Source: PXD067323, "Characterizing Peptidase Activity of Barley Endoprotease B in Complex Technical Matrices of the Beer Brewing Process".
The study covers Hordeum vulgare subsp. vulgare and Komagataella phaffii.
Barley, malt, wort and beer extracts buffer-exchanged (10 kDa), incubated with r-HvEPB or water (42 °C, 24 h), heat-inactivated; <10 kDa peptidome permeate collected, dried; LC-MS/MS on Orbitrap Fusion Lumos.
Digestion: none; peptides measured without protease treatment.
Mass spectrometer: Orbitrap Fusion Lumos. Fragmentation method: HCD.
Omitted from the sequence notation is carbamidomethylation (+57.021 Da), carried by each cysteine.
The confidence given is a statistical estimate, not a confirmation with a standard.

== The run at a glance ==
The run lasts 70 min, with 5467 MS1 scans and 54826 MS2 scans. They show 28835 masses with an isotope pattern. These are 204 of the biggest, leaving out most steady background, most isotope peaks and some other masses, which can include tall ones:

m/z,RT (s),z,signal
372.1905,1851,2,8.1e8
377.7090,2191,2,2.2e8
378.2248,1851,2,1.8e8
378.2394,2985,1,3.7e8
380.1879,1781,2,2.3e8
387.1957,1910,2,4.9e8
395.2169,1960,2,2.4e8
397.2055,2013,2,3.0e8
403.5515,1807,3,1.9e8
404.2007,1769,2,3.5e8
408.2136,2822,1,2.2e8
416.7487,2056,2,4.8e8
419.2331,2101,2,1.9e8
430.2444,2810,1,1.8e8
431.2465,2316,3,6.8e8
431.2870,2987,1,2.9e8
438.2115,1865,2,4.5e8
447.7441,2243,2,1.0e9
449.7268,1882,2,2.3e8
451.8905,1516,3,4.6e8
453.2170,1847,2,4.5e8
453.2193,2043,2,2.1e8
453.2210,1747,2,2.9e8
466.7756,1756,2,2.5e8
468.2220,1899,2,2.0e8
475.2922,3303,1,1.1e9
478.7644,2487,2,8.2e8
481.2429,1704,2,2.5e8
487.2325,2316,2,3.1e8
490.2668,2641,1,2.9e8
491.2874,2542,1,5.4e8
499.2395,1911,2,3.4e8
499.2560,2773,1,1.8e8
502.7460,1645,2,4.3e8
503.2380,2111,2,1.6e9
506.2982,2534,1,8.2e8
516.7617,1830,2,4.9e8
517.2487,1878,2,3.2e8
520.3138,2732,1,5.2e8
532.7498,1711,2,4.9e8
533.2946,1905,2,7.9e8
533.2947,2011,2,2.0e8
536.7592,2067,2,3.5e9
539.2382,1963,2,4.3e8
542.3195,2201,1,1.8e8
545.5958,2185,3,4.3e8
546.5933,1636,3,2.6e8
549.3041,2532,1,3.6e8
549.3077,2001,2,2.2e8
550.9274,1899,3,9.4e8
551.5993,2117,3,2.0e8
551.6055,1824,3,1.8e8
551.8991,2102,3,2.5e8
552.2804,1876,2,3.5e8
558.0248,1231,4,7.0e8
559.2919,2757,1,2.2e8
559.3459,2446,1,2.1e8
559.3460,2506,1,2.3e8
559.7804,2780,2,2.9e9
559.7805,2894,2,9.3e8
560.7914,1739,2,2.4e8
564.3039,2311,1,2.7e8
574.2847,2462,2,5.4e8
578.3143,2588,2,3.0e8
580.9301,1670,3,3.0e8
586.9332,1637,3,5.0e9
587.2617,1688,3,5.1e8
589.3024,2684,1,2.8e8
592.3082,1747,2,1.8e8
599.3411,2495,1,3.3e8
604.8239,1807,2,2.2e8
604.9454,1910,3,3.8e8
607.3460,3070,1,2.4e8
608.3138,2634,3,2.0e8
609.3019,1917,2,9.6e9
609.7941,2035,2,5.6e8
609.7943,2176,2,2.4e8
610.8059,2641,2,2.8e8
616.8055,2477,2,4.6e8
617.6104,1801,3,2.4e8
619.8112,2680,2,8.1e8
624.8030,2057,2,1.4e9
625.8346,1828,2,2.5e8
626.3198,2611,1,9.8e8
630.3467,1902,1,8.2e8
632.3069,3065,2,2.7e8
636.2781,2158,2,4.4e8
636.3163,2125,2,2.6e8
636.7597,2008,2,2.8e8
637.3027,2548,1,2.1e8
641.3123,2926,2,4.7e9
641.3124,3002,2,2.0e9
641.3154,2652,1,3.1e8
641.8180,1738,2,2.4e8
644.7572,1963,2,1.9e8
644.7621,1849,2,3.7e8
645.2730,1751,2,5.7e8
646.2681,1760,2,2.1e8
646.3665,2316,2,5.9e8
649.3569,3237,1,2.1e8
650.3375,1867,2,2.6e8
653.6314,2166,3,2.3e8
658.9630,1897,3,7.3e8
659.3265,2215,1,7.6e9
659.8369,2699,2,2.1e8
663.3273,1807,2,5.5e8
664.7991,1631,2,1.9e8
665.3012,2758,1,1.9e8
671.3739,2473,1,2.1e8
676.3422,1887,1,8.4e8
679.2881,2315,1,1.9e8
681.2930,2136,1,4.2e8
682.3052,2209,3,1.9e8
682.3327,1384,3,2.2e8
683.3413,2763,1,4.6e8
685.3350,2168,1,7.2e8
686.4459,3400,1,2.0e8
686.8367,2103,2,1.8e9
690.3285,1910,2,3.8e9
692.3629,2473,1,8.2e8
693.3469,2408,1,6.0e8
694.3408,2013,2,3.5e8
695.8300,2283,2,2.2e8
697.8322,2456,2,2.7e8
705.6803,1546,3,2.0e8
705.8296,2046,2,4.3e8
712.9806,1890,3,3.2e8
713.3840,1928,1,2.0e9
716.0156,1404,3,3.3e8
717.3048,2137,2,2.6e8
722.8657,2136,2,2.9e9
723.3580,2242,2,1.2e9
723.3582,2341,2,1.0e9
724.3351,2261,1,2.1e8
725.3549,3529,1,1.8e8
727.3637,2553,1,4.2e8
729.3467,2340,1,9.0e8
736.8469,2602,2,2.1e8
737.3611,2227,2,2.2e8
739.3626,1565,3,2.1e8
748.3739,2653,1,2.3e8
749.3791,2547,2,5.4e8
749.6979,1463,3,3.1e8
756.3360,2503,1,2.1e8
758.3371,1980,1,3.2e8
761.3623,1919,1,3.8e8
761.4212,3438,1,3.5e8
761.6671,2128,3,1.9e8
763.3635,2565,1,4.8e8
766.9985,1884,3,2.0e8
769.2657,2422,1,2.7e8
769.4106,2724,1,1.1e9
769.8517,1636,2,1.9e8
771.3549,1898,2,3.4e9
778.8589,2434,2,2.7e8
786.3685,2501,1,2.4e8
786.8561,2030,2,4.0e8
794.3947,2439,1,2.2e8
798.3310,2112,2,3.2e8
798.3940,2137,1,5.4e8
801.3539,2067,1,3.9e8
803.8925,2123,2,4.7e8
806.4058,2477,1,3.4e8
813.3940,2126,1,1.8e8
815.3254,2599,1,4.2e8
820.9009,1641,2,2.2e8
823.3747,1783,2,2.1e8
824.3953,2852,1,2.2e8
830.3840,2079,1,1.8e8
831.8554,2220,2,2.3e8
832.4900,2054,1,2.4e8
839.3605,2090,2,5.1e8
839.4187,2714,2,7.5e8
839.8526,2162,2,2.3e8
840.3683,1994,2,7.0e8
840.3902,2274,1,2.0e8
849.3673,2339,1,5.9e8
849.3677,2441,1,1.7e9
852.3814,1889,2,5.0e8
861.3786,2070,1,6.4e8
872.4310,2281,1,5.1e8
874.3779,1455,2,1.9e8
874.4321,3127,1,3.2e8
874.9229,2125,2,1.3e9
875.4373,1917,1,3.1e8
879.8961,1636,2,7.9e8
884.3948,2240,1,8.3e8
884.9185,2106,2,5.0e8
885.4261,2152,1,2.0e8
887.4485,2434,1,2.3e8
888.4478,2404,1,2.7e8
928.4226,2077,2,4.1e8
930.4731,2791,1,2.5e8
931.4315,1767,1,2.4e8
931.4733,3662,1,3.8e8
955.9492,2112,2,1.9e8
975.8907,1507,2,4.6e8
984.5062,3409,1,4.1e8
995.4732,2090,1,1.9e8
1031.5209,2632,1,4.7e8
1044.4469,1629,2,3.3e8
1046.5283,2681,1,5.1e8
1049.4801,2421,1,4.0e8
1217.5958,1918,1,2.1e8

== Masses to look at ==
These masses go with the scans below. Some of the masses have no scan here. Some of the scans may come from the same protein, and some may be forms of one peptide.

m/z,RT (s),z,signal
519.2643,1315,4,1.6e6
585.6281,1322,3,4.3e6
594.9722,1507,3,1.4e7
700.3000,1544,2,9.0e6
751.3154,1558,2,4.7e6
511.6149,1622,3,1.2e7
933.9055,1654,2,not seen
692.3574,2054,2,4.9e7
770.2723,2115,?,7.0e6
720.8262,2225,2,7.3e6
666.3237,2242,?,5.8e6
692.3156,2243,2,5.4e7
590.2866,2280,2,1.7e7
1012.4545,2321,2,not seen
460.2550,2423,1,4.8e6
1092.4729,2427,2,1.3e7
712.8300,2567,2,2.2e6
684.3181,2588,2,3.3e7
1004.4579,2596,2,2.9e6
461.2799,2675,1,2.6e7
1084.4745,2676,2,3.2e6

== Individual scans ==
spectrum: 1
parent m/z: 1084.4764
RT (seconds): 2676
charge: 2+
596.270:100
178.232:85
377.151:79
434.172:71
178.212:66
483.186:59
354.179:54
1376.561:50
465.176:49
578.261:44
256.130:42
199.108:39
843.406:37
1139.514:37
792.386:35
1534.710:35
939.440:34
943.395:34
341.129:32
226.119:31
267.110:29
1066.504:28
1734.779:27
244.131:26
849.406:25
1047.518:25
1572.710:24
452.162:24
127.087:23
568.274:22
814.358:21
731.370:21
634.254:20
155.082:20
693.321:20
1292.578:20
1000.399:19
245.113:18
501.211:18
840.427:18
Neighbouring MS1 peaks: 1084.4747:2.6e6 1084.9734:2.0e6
Matched peaks: 377.151 is y3 | 434.172 is y4 | 634.254 is y6 | 1376.561 is y15 | 267.110 is b2 | 483.186 is b4 | 596.270 is b5 | 693.321 is b6 | 792.386 is b7 | 849.406 is b8 | 1047.518 is b10 | 1292.578 is b13 | 1534.710 is b16 | 1734.779 is b18 | 465.176 is b4-H2O | 578.261 is b5-H2O | 568.274 is a5 | 127.087 is internal GP-CO | 155.082 is internal GP | 199.108 is internal PT | 256.130 is internal GPT | 501.211 is internal PTGGMG
Rank 1: EHTDLPVGPTGGMGGQAEGPTC
Confidence: very strong

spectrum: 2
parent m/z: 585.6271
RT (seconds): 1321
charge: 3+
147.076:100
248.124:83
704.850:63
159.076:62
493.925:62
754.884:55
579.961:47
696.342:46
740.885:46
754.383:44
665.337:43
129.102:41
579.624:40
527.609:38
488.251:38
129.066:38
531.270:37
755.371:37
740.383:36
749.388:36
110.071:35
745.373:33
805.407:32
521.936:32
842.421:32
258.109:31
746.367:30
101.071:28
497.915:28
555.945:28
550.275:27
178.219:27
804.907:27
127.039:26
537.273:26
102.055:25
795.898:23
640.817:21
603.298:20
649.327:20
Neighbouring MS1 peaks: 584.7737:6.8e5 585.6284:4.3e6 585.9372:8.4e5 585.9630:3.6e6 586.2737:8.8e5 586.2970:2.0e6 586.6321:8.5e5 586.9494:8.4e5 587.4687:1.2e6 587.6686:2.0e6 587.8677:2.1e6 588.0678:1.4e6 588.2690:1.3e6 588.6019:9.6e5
Matched peaks: 147.076 is y2 | 248.124 is y3 | 749.388 is y15++ | 842.421 is y17++ | 129.066 is b2 | 258.109 is b3 | 665.337 is b7 | 640.817 is b13++ | 704.850 is b14++ | 754.383 is b15++ | 804.907 is b16++ | 740.383 is y15-H2O++ | 745.373 is b15-H2O++ | 795.898 is b16-H2O++ | 101.071 is a2 | 579.624 is parent-H2O+++ | 159.076 is internal TG | 102.055 is imm. E | 110.071 is imm. H | 579.961 is parent-H2O+++ iso1 | 740.885 is y15-H2O++ iso1 | 754.884 is b15++ iso1 | 805.407 is b16++ iso1
Rank 1: AGEAKAHTEEKAGQVTGA
Confidence: very strong

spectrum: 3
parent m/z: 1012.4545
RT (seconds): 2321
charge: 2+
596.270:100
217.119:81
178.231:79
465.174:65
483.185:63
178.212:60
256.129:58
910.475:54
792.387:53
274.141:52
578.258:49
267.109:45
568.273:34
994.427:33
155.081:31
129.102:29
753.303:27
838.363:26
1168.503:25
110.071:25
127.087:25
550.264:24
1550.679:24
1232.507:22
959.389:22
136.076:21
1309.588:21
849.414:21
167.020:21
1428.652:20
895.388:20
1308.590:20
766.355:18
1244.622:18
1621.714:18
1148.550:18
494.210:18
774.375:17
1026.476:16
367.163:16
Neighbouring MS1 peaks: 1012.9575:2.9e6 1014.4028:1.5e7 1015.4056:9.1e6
Compared with scan 1, this peptide measures about 144.04 Da lighter. Shared peaks include scan 1's b2, b4, b5, b7 and b8. Moved by the same mass: that scan's y15 to 1232.507 (y14 here).
Matched peaks: 217.119 is y2 | 274.141 is y3 | 1232.507 is y14 | 1428.652 is y16 | 267.109 is b2 | 483.185 is b4 | 596.270 is b5 | 792.387 is b7 | 849.414 is b8 | 1308.590 is b13 | 1550.679 is b16 | 1621.714 is b17 | 256.129 is y3-H2O | 959.389 is y11-H2O | 465.174 is b4-H2O | 578.258 is b5-H2O | 774.375 is b7-H2O | 895.388 is b19-H2O++ | 568.273 is a5 | 127.087 is internal GP-CO | 155.081 is internal GP | 110.071 is imm. H | 1309.588 is b13 iso1
Rank 1: EHTDLPVGPTGGM(+15.99)GGQAEGPT
Confidence: very strong

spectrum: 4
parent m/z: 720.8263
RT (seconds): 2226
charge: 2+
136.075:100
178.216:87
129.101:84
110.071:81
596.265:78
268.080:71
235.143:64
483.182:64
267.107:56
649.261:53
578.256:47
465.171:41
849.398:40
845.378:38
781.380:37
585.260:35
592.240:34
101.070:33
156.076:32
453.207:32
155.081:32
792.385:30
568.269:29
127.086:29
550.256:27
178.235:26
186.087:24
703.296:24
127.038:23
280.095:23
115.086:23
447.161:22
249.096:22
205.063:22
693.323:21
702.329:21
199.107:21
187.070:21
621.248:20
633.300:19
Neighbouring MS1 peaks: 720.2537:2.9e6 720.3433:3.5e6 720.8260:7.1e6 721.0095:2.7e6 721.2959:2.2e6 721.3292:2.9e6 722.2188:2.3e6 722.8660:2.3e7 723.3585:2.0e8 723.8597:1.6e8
Against scan 3, this peptide measures about 583.26 Da lighter. Shared peaks include that scan's b2, b4, b5, b7 and b8. Moved by the same mass: that scan's y14 to 649.261 (y8 here), y16 to 845.378 (y10 here).
Matched peaks: 280.095 is y3 | 592.240 is y7 | 649.261 is y8 | 845.378 is y10 | 267.107 is b2 | 483.182 is b4 | 596.265 is b5 | 693.323 is b6 | 792.385 is b7 | 849.398 is b8 | 585.260 is y8-CH4SO | 781.380 is y10-CH4SO | 249.096 is b2-H2O | 465.171 is b4-H2O | 578.256 is b5-H2O | 568.269 is a5 | 110.071 is imm. H
Rank 1: EHTDLPVGPTGGM(+15.99)GG
Confidence: very strong

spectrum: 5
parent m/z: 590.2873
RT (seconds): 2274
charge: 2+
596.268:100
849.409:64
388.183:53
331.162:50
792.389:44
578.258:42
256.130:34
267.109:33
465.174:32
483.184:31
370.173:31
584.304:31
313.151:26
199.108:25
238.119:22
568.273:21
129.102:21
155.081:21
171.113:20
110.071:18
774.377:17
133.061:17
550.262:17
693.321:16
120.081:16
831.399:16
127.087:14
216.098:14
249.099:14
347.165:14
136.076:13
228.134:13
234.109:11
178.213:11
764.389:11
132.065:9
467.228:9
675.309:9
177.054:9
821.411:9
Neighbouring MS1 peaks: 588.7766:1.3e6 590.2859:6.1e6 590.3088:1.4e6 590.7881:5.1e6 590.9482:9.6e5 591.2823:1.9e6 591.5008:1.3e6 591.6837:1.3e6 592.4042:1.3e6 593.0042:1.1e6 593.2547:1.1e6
Against scan 1, the neutral mass is about 988.38 Da lighter. Shared peaks include that scan's b2, b4, b5, b6, b7 and b8. Moved by the same mass: scan 1's y15 to 388.183 (y5 here).
Matched peaks: 133.061 is y2 | 234.109 is y3 | 331.162 is y4 | 388.183 is y5 | 584.304 is y7 | 267.109 is b2 | 483.184 is b4 | 596.268 is b5 | 693.321 is b6 | 347.165 is b6++ | 792.389 is b7 | 849.409 is b8 | 216.098 is y3-H2O | 313.151 is y4-H2O | 370.173 is y5-H2O | 249.099 is b2-H2O | 465.174 is b4-H2O | 578.258 is b5-H2O | 675.309 is b6-H2O | 774.377 is b7-H2O | 831.399 is b8-H2O | 568.273 is a5 | 821.411 is a8 | 127.087 is internal GP-CO | 155.081 is internal GP | 171.113 is internal PT-CO | 199.108 is internal PT | 238.119 is internal GPT-H2O | 256.130 is internal GPT | 467.228 is internal HTDL | 110.071 is imm. H
Rank 1: EHTDLPVGPTGG
Confidence: very strong

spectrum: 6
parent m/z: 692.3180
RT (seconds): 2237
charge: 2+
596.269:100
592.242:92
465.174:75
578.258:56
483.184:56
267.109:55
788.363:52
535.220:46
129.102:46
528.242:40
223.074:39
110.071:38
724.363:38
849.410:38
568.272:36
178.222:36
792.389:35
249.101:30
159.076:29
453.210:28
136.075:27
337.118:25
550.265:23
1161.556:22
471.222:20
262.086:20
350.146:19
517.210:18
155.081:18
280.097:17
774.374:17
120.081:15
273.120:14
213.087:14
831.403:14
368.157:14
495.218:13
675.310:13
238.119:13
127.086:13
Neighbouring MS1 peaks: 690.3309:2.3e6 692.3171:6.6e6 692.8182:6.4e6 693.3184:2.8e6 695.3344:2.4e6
Relative to scan 4, the neutral mass is about 57.02 Da lighter. The peaks in common include scan 4's b2, b4, b5, b7 and b8. Shifted by that mass: scan 4's y3 to 223.074 (y2 here), y7 to 535.220 (y6 here), y8 to 592.242 (y7 here), y10 to 788.363 (y9 here).
Matched peaks: 223.074 is y2 | 280.097 is y3 | 337.118 is y4 | 535.220 is y6 | 592.242 is y7 | 788.363 is y9 | 267.109 is b2 | 368.157 is b3 | 483.184 is b4 | 596.269 is b5 | 792.389 is b7 | 849.410 is b8 | 1161.556 is b12 | 159.076 is y2-CH4SO | 262.086 is y3-H2O | 273.120 is y4-CH4SO | 471.222 is y6-CH4SO | 517.210 is y6-H2O | 528.242 is y7-CH4SO | 724.363 is y9-CH4SO | 249.101 is b2-H2O | 350.146 is b3-H2O | 465.174 is b4-H2O | 578.258 is b5-H2O | 675.310 is b6-H2O | 774.374 is b7-H2O | 831.403 is b8-H2O | 568.272 is a5 | 127.086 is internal GP-CO | 155.081 is internal GP | 110.071 is imm. H
Rank 1: EHTDLPVGPTGGM(+15.99)G
Confidence: very strong

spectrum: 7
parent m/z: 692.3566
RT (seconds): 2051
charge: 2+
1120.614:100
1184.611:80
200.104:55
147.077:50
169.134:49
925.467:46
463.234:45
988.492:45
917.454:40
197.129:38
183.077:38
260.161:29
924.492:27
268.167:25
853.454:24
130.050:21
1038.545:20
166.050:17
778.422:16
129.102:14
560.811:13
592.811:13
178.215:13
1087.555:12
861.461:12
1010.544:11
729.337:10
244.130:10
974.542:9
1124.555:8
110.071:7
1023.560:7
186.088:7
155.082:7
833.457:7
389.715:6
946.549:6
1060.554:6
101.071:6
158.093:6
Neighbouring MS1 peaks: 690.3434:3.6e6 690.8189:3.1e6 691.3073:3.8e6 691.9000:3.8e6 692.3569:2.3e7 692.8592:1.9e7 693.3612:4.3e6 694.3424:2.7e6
Matched peaks: 147.077 is y1 | 260.161 is y2 | 917.454 is y8 | 988.492 is y9 | 1087.555 is y10 | 1184.611 is y11 | 592.811 is y11++ | 200.104 is b2 | 1124.555 is b11 | 130.050 is y1-NH3 | 853.454 is y8-CH4SO | 924.492 is y9-CH4SO | 1023.560 is y10-CH4SO | 1120.614 is y11-CH4SO | 560.811 is y11-CH4SO++ | 183.077 is b2-NH3 | 1060.554 is b11-CH4SO | 169.134 is internal PV-CO | 197.129 is internal PV | 268.167 is internal PVA | 101.071 is imm. Q
Rank 1: AQPVAPRDAAM(+15.99)LQ
Confidence: very strong

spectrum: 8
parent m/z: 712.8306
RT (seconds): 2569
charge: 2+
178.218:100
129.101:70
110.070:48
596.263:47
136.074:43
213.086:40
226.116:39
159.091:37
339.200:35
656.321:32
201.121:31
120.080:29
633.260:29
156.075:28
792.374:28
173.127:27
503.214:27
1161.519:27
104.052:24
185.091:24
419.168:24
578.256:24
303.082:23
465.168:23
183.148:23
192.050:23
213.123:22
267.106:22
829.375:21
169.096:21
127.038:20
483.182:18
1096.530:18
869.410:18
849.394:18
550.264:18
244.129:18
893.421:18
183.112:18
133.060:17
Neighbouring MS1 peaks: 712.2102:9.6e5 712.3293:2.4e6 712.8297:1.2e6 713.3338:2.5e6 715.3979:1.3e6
Against scan 4, this peptide measures about 15.99 Da lighter. The peaks in common include that scan's b2, b4, b5, b7 and b8. Shifted by that mass: scan 4's y8 to 633.260, y10 to 829.375.
Matched peaks: 133.060 is y2 | 633.260 is y8 | 829.375 is y10 | 267.106 is b2 | 483.182 is b4 | 596.263 is b5 | 792.374 is b7 | 849.394 is b8 | 1161.519 is b12 | 465.168 is b4-H2O | 578.256 is b5-H2O | 104.052 is imm. M | 110.070 is imm. H
Rank 1: EHTDLPVGPTGGMGG
Confidence: strong

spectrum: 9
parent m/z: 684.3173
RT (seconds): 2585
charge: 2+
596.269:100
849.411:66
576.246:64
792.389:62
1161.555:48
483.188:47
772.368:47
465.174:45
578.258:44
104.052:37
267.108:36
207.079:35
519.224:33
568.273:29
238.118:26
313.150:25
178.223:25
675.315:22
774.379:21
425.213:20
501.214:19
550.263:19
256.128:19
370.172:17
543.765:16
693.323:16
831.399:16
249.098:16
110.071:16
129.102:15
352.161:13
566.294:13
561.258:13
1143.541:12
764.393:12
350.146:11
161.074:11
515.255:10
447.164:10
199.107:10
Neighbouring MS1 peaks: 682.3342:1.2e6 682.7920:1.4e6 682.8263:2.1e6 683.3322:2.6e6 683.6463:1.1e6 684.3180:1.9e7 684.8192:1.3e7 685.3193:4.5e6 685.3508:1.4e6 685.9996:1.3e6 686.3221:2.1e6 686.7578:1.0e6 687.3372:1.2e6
Against scan 6, the neutral mass is about 16.00 Da lighter. Shared peaks include that scan's b2, b4, b5, b7, b8 and b12. Moved by the same mass: scan 6's y2 to 207.079, y6 to 519.224, y7 to 576.246, y9 to 772.368.
Matched peaks: 207.079 is y2 | 519.224 is y6 | 576.246 is y7 | 675.315 is y8 | 772.368 is y9 | 267.108 is b2 | 483.188 is b4 | 596.269 is b5 | 693.323 is b6 | 792.389 is b7 | 849.411 is b8 | 425.213 is b8++ | 1161.555 is b12 | 501.214 is y6-H2O | 249.098 is b2-H2O | 350.146 is b3-H2O | 465.174 is b4-H2O | 578.258 is b5-H2O | 774.379 is b7-H2O | 831.399 is b8-H2O | 515.255 is b10-H2O++ | 543.765 is b11-H2O++ | 1143.541 is b12-H2O | 568.273 is a5 | 764.393 is a7 | 199.107 is internal PT | 238.118 is internal GPT-H2O | 256.128 is internal GPT | 313.150 is internal GPTG | 104.052 is imm. M | 110.071 is imm. H
Rank 1: EHTDLPVGPTGGMG
Confidence: very strong

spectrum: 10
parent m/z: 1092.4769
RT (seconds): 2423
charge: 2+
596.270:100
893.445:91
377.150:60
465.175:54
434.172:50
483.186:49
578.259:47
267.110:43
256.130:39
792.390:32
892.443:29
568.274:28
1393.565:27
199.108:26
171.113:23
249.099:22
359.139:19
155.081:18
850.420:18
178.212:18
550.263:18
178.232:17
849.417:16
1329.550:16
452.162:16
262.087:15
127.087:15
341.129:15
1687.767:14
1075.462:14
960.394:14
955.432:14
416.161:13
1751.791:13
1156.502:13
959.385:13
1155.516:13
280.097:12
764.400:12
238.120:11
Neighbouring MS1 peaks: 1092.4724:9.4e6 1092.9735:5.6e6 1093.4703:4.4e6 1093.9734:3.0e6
Against scan 1, the neutral mass is about 16.00 Da heavier. The peaks in common include that scan's b2, b4, b5, b7, b8, y3 and y4.
Matched peaks: 280.097 is y2 | 377.150 is y3 | 434.172 is y4 | 267.110 is b2 | 483.186 is b4 | 596.270 is b5 | 792.390 is b7 | 849.417 is b8 | 262.087 is y2-H2O | 359.139 is y3-H2O | 416.161 is y4-H2O | 249.099 is b2-H2O | 465.175 is b4-H2O | 578.259 is b5-H2O | 568.274 is a5 | 764.400 is a7 | 127.087 is internal GP-CO | 155.081 is internal GP | 171.113 is internal PT-CO | 199.108 is internal PT | 238.120 is internal GPT-H2O | 256.130 is internal GPT
Rank 1: EHTDLPVGPTGGM(+15.99)GGQAEGPTC
Confidence: strong

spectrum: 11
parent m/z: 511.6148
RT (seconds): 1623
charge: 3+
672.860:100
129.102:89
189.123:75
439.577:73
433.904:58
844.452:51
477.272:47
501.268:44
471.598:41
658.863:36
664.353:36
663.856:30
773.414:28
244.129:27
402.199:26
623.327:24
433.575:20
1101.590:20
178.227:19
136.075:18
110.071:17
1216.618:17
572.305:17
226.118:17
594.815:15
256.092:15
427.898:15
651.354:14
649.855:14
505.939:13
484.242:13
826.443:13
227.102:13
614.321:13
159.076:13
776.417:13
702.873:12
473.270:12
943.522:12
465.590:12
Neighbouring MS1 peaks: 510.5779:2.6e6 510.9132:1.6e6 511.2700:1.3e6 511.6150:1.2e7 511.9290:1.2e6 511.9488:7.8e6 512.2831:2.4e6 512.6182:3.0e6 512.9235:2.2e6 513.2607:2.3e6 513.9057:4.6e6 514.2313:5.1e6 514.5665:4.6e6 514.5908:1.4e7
Matched peaks: 189.123 is y2 | 776.417 is y8 | 702.873 is y15++ | 244.129 is b2 | 402.199 is b4 | 501.268 is b5 | 572.305 is b6 | 1101.590 is b11 | 623.327 is b13++ | 672.860 is b14++ | 943.522 is y10-H2O | 226.118 is b2-H2O | 227.102 is b2-NH3 | 484.242 is b5-NH3 | 614.321 is b13-H2O++ | 663.856 is b14-H2O++ | 664.353 is b14-NH3++ | 473.270 is a5 | 505.939 is parent-NH3+++ | 159.076 is internal SA
Rank 1: KDSAVAGKDKTGSVLG
Confidence: very strong

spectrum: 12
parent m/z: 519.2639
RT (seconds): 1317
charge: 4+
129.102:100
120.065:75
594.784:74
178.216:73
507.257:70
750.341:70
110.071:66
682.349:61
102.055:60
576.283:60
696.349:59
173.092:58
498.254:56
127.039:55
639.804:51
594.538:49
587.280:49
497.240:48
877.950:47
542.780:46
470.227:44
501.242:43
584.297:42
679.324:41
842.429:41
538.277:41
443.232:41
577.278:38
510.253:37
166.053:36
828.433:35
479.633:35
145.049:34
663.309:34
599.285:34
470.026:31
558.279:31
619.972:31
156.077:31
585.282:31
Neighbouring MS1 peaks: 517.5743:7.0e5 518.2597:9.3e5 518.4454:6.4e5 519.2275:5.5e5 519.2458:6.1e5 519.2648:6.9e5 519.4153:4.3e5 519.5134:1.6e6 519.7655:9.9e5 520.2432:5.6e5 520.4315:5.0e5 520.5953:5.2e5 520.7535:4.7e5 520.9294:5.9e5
Matched peaks: 120.065 is y1 | 828.433 is b9 | 443.232 is b10++ | 507.257 is b11++ | 542.780 is b12++ | 538.277 is b18+++ | 842.429 is b19++ | 877.950 is b20++ | 102.055 is y1-H2O | 173.092 is y2-H2O | 498.254 is b11-H2O++ | 584.297 is b13-H2O++
Rank 1: AKDRASGAAGQATGKGQGAAEAT
Confidence: strong

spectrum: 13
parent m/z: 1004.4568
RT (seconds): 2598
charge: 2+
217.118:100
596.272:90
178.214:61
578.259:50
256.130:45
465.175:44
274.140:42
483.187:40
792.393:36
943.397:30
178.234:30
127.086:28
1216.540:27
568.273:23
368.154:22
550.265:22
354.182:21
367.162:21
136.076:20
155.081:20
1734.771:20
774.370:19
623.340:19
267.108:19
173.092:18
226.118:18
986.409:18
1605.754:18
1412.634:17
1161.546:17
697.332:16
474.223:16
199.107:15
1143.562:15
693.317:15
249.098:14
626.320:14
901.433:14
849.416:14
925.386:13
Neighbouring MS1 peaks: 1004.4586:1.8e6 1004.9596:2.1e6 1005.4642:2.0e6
Compared with scan 3, this peptide measures about 16.00 Da lighter. The peaks in common include that scan's b2, b4, b5, b7, b8, y2 and y3. Moved by the same mass: that scan's b17 to 1605.754, y16 to 1412.634.
Matched peaks: 217.118 is y2 | 274.140 is y3 | 474.223 is y5 | 1216.540 is y14 | 1412.634 is y16 | 267.108 is b2 | 368.154 is b3 | 483.187 is b4 | 596.272 is b5 | 693.317 is b6 | 792.393 is b7 | 849.416 is b8 | 1161.546 is b12 | 1605.754 is b17 | 1734.771 is b18 | 199.107 is y2-H2O | 256.130 is y3-H2O | 943.397 is y11-H2O | 249.098 is b2-H2O | 465.175 is b4-H2O | 578.259 is b5-H2O | 774.370 is b7-H2O | 1143.562 is b12-H2O | 568.273 is a5 | 127.086 is internal GP-CO | 155.081 is internal GP
Rank 1: EHTDLPVGPTGGMGGQAEGPT
Confidence: very strong

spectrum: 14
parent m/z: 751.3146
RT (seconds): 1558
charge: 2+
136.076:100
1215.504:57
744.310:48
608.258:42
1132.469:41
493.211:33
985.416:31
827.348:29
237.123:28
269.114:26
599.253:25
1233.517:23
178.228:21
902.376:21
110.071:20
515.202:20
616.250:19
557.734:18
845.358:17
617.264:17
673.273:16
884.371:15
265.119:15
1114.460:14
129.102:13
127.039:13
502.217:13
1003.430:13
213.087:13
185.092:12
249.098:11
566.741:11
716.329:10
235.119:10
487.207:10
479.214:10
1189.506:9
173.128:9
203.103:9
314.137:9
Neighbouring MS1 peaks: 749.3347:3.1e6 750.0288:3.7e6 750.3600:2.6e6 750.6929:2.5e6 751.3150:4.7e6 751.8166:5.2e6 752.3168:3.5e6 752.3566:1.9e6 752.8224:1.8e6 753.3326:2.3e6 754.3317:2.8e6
Matched peaks: 269.114 is y2 | 249.098 is b2 | 515.202 is b4 | 616.250 is b5 | 673.273 is b6 | 744.310 is b7 | 845.358 is b8 | 902.376 is b9 | 1003.430 is b10 | 502.217 is b10++ | 1132.469 is b11 | 566.741 is b11++ | 1233.517 is b12 | 617.264 is b12++ | 827.348 is b8-H2O | 884.371 is b9-H2O | 985.416 is b10-H2O | 493.211 is b10-H2O++ | 1114.460 is b11-H2O | 557.734 is b11-H2O++ | 1215.504 is b12-H2O | 608.258 is b12-H2O++ | 487.207 is a4 | 237.123 is internal TY-CO | 265.119 is internal TY | 110.071 is imm. H | 136.076 is imm. Y
Rank 1: (-17.03)-QHEHTGATGTETYS
Confidence: very strong

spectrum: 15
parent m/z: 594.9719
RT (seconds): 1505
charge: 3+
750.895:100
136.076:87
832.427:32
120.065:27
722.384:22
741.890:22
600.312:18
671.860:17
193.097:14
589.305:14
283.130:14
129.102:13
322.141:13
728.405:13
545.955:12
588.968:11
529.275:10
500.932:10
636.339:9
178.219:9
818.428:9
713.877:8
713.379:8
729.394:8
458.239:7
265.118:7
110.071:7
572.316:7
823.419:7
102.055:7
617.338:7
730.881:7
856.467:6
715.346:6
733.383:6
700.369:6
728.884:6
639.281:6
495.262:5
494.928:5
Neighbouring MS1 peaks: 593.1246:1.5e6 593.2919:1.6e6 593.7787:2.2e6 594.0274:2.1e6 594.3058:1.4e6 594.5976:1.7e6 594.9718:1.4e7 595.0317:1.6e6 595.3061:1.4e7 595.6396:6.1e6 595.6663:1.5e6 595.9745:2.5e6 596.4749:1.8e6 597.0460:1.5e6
Matched peaks: 120.065 is y1 | 283.130 is y2 | 458.239 is b4 | 529.275 is b5 | 600.312 is b6 | 728.405 is b7 | 856.467 is b8 | 636.339 is b12++ | 671.860 is b13++ | 722.384 is b14++ | 750.895 is b15++ | 832.427 is b16++ | 102.055 is y1-H2O | 265.118 is y2-H2O | 322.141 is y3-H2O | 713.379 is b14-H2O++ | 713.877 is b14-NH3++ | 741.890 is b15-H2O++ | 823.419 is b16-H2O++ | 572.316 is a6 | 588.968 is parent-H2O+++ | 136.076 is imm. Y | 589.305 is parent-H2O+++ iso1
Rank 1: RTAEAAKQKASEATGYT
Confidence: very strong

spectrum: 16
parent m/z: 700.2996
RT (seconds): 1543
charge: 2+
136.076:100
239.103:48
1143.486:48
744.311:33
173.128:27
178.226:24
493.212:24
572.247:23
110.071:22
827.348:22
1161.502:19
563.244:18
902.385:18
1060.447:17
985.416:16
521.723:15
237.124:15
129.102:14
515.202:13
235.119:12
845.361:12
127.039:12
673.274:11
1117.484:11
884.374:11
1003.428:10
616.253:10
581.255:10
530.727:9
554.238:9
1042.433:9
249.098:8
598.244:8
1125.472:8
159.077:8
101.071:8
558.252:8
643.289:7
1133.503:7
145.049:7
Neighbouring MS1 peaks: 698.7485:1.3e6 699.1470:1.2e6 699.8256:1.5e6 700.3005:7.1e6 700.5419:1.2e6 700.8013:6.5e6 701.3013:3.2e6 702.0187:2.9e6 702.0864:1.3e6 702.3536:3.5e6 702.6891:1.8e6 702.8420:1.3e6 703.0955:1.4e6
Matched peaks: 239.103 is y2 | 249.098 is b2 | 515.202 is b4 | 616.253 is b5 | 673.274 is b6 | 744.311 is b7 | 845.361 is b8 | 902.385 is b9 | 1003.428 is b10 | 1060.447 is b11 | 530.727 is b11++ | 1161.502 is b12 | 581.255 is b12++ | 1133.503 is y12-H2O | 598.244 is b5-H2O | 827.348 is b8-H2O | 884.374 is b9-H2O | 985.416 is b10-H2O | 493.212 is b10-H2O++ | 1042.433 is b11-H2O | 521.723 is b11-H2O++ | 1143.486 is b12-H2O | 572.247 is b12-H2O++ | 159.077 is internal TG | 101.071 is imm. Q | 110.071 is imm. H | 136.076 is imm. Y
Rank 1: (-17.03)-QHEHTGATGTGTYG
Confidence: very strong

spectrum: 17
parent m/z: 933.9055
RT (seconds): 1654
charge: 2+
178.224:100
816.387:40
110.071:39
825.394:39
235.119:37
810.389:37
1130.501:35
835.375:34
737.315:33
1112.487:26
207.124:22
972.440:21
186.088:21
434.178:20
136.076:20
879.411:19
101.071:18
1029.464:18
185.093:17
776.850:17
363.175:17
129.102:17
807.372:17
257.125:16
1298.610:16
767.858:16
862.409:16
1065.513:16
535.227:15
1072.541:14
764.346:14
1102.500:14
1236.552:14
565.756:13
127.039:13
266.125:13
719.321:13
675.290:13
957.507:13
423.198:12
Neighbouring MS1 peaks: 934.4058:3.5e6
Matched peaks: 737.315 is y8 | 434.178 is b4 | 535.227 is b5 | 764.346 is b8 | 835.375 is b9 | 972.440 is b10 | 1029.464 is b11 | 1130.501 is b12 | 565.756 is b12++ | 1298.610 is b14 | 675.290 is b7-H2O | 1112.487 is b12-H2O | 776.850 is b18-H2O++ | 186.088 is internal AGG | 266.125 is internal AHG | 101.071 is imm. Q | 110.071 is imm. H | 136.076 is imm. Y
Rank 1: (-17.03)-QQGHTGTAAHGTPAGGGTYD
Confidence: strong

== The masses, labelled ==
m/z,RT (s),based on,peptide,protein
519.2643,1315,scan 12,AKDRASGAAGQATGKGQGAAEAT,Uncharacterized protein (A0A8I6WD63)
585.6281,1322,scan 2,AGEAKAHTEEKAGQVTGA,Uncharacterized protein (A0A8I6WD63)
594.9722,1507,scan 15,RTAEAAKQKASEATGYT,Uncharacterized protein (A0A8I6WD63)
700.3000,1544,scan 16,(-17.03)-QHEHTGATGTGTYG,Dehydrin 5 (A0A8I6Y881)
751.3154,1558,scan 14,(-17.03)-QHEHTGATGTETYS,Dehydrin 5 (A0A8I6Y881)
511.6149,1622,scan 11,KDSAVAGKDKTGSVLG,Uncharacterized protein (A0A8I6WD63)
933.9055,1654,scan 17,(-17.03)-QQGHTGTAAHGTPAGGGTYD,Dehydrin 5 (A0A8I6Y881)
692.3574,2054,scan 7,AQPVAPRDAAM(+15.99)LQ,SMP domain-containing protein (A0A8I6Y204)
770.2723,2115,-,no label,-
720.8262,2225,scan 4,EHTDLPVGPTGGM(+15.99)GG,Bmyl
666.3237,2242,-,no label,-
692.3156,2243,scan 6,EHTDLPVGPTGGM(+15.99)G,Bmyl
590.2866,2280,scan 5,EHTDLPVGPTGG,Bmyl
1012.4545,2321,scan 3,EHTDLPVGPTGGM(+15.99)GGQAEGPT,Bmyl
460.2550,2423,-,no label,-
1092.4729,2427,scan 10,EHTDLPVGPTGGM(+15.99)GGQAEGPTC,Bmyl
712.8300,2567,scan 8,EHTDLPVGPTGGMGG,Bmyl
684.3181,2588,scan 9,EHTDLPVGPTGGMG,Bmyl
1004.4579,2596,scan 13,EHTDLPVGPTGGMGGQAEGPT,Bmyl
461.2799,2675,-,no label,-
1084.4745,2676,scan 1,EHTDLPVGPTGGMGGQAEGPTC,Bmyl

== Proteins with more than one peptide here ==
- Scans 1, 3, 4, 5, 6, 8, 9, 10 and 13: 5 peptides of Beta-amylase (Bmyl, A0A649UJ23, Hordeum vulgare). These scans cover residues 482-503 of its 535 residues.
- Scans 2, 11, 12 and 15: 4 peptides of Uncharacterized protein (LOC123411867, A0A8I6WD63, Hordeum vulgare). These scans cover residues 12-29, 37-59, 94-110 and 122-137 of its 174 residues.
- Scans 14, 16 and 17: 3 peptides of Dehydrin 5 (LOC123404494, A0A8I6Y881, Hordeum vulgare). These scans cover residues 104-123, 278-291 and 409-422 of its 575 residues.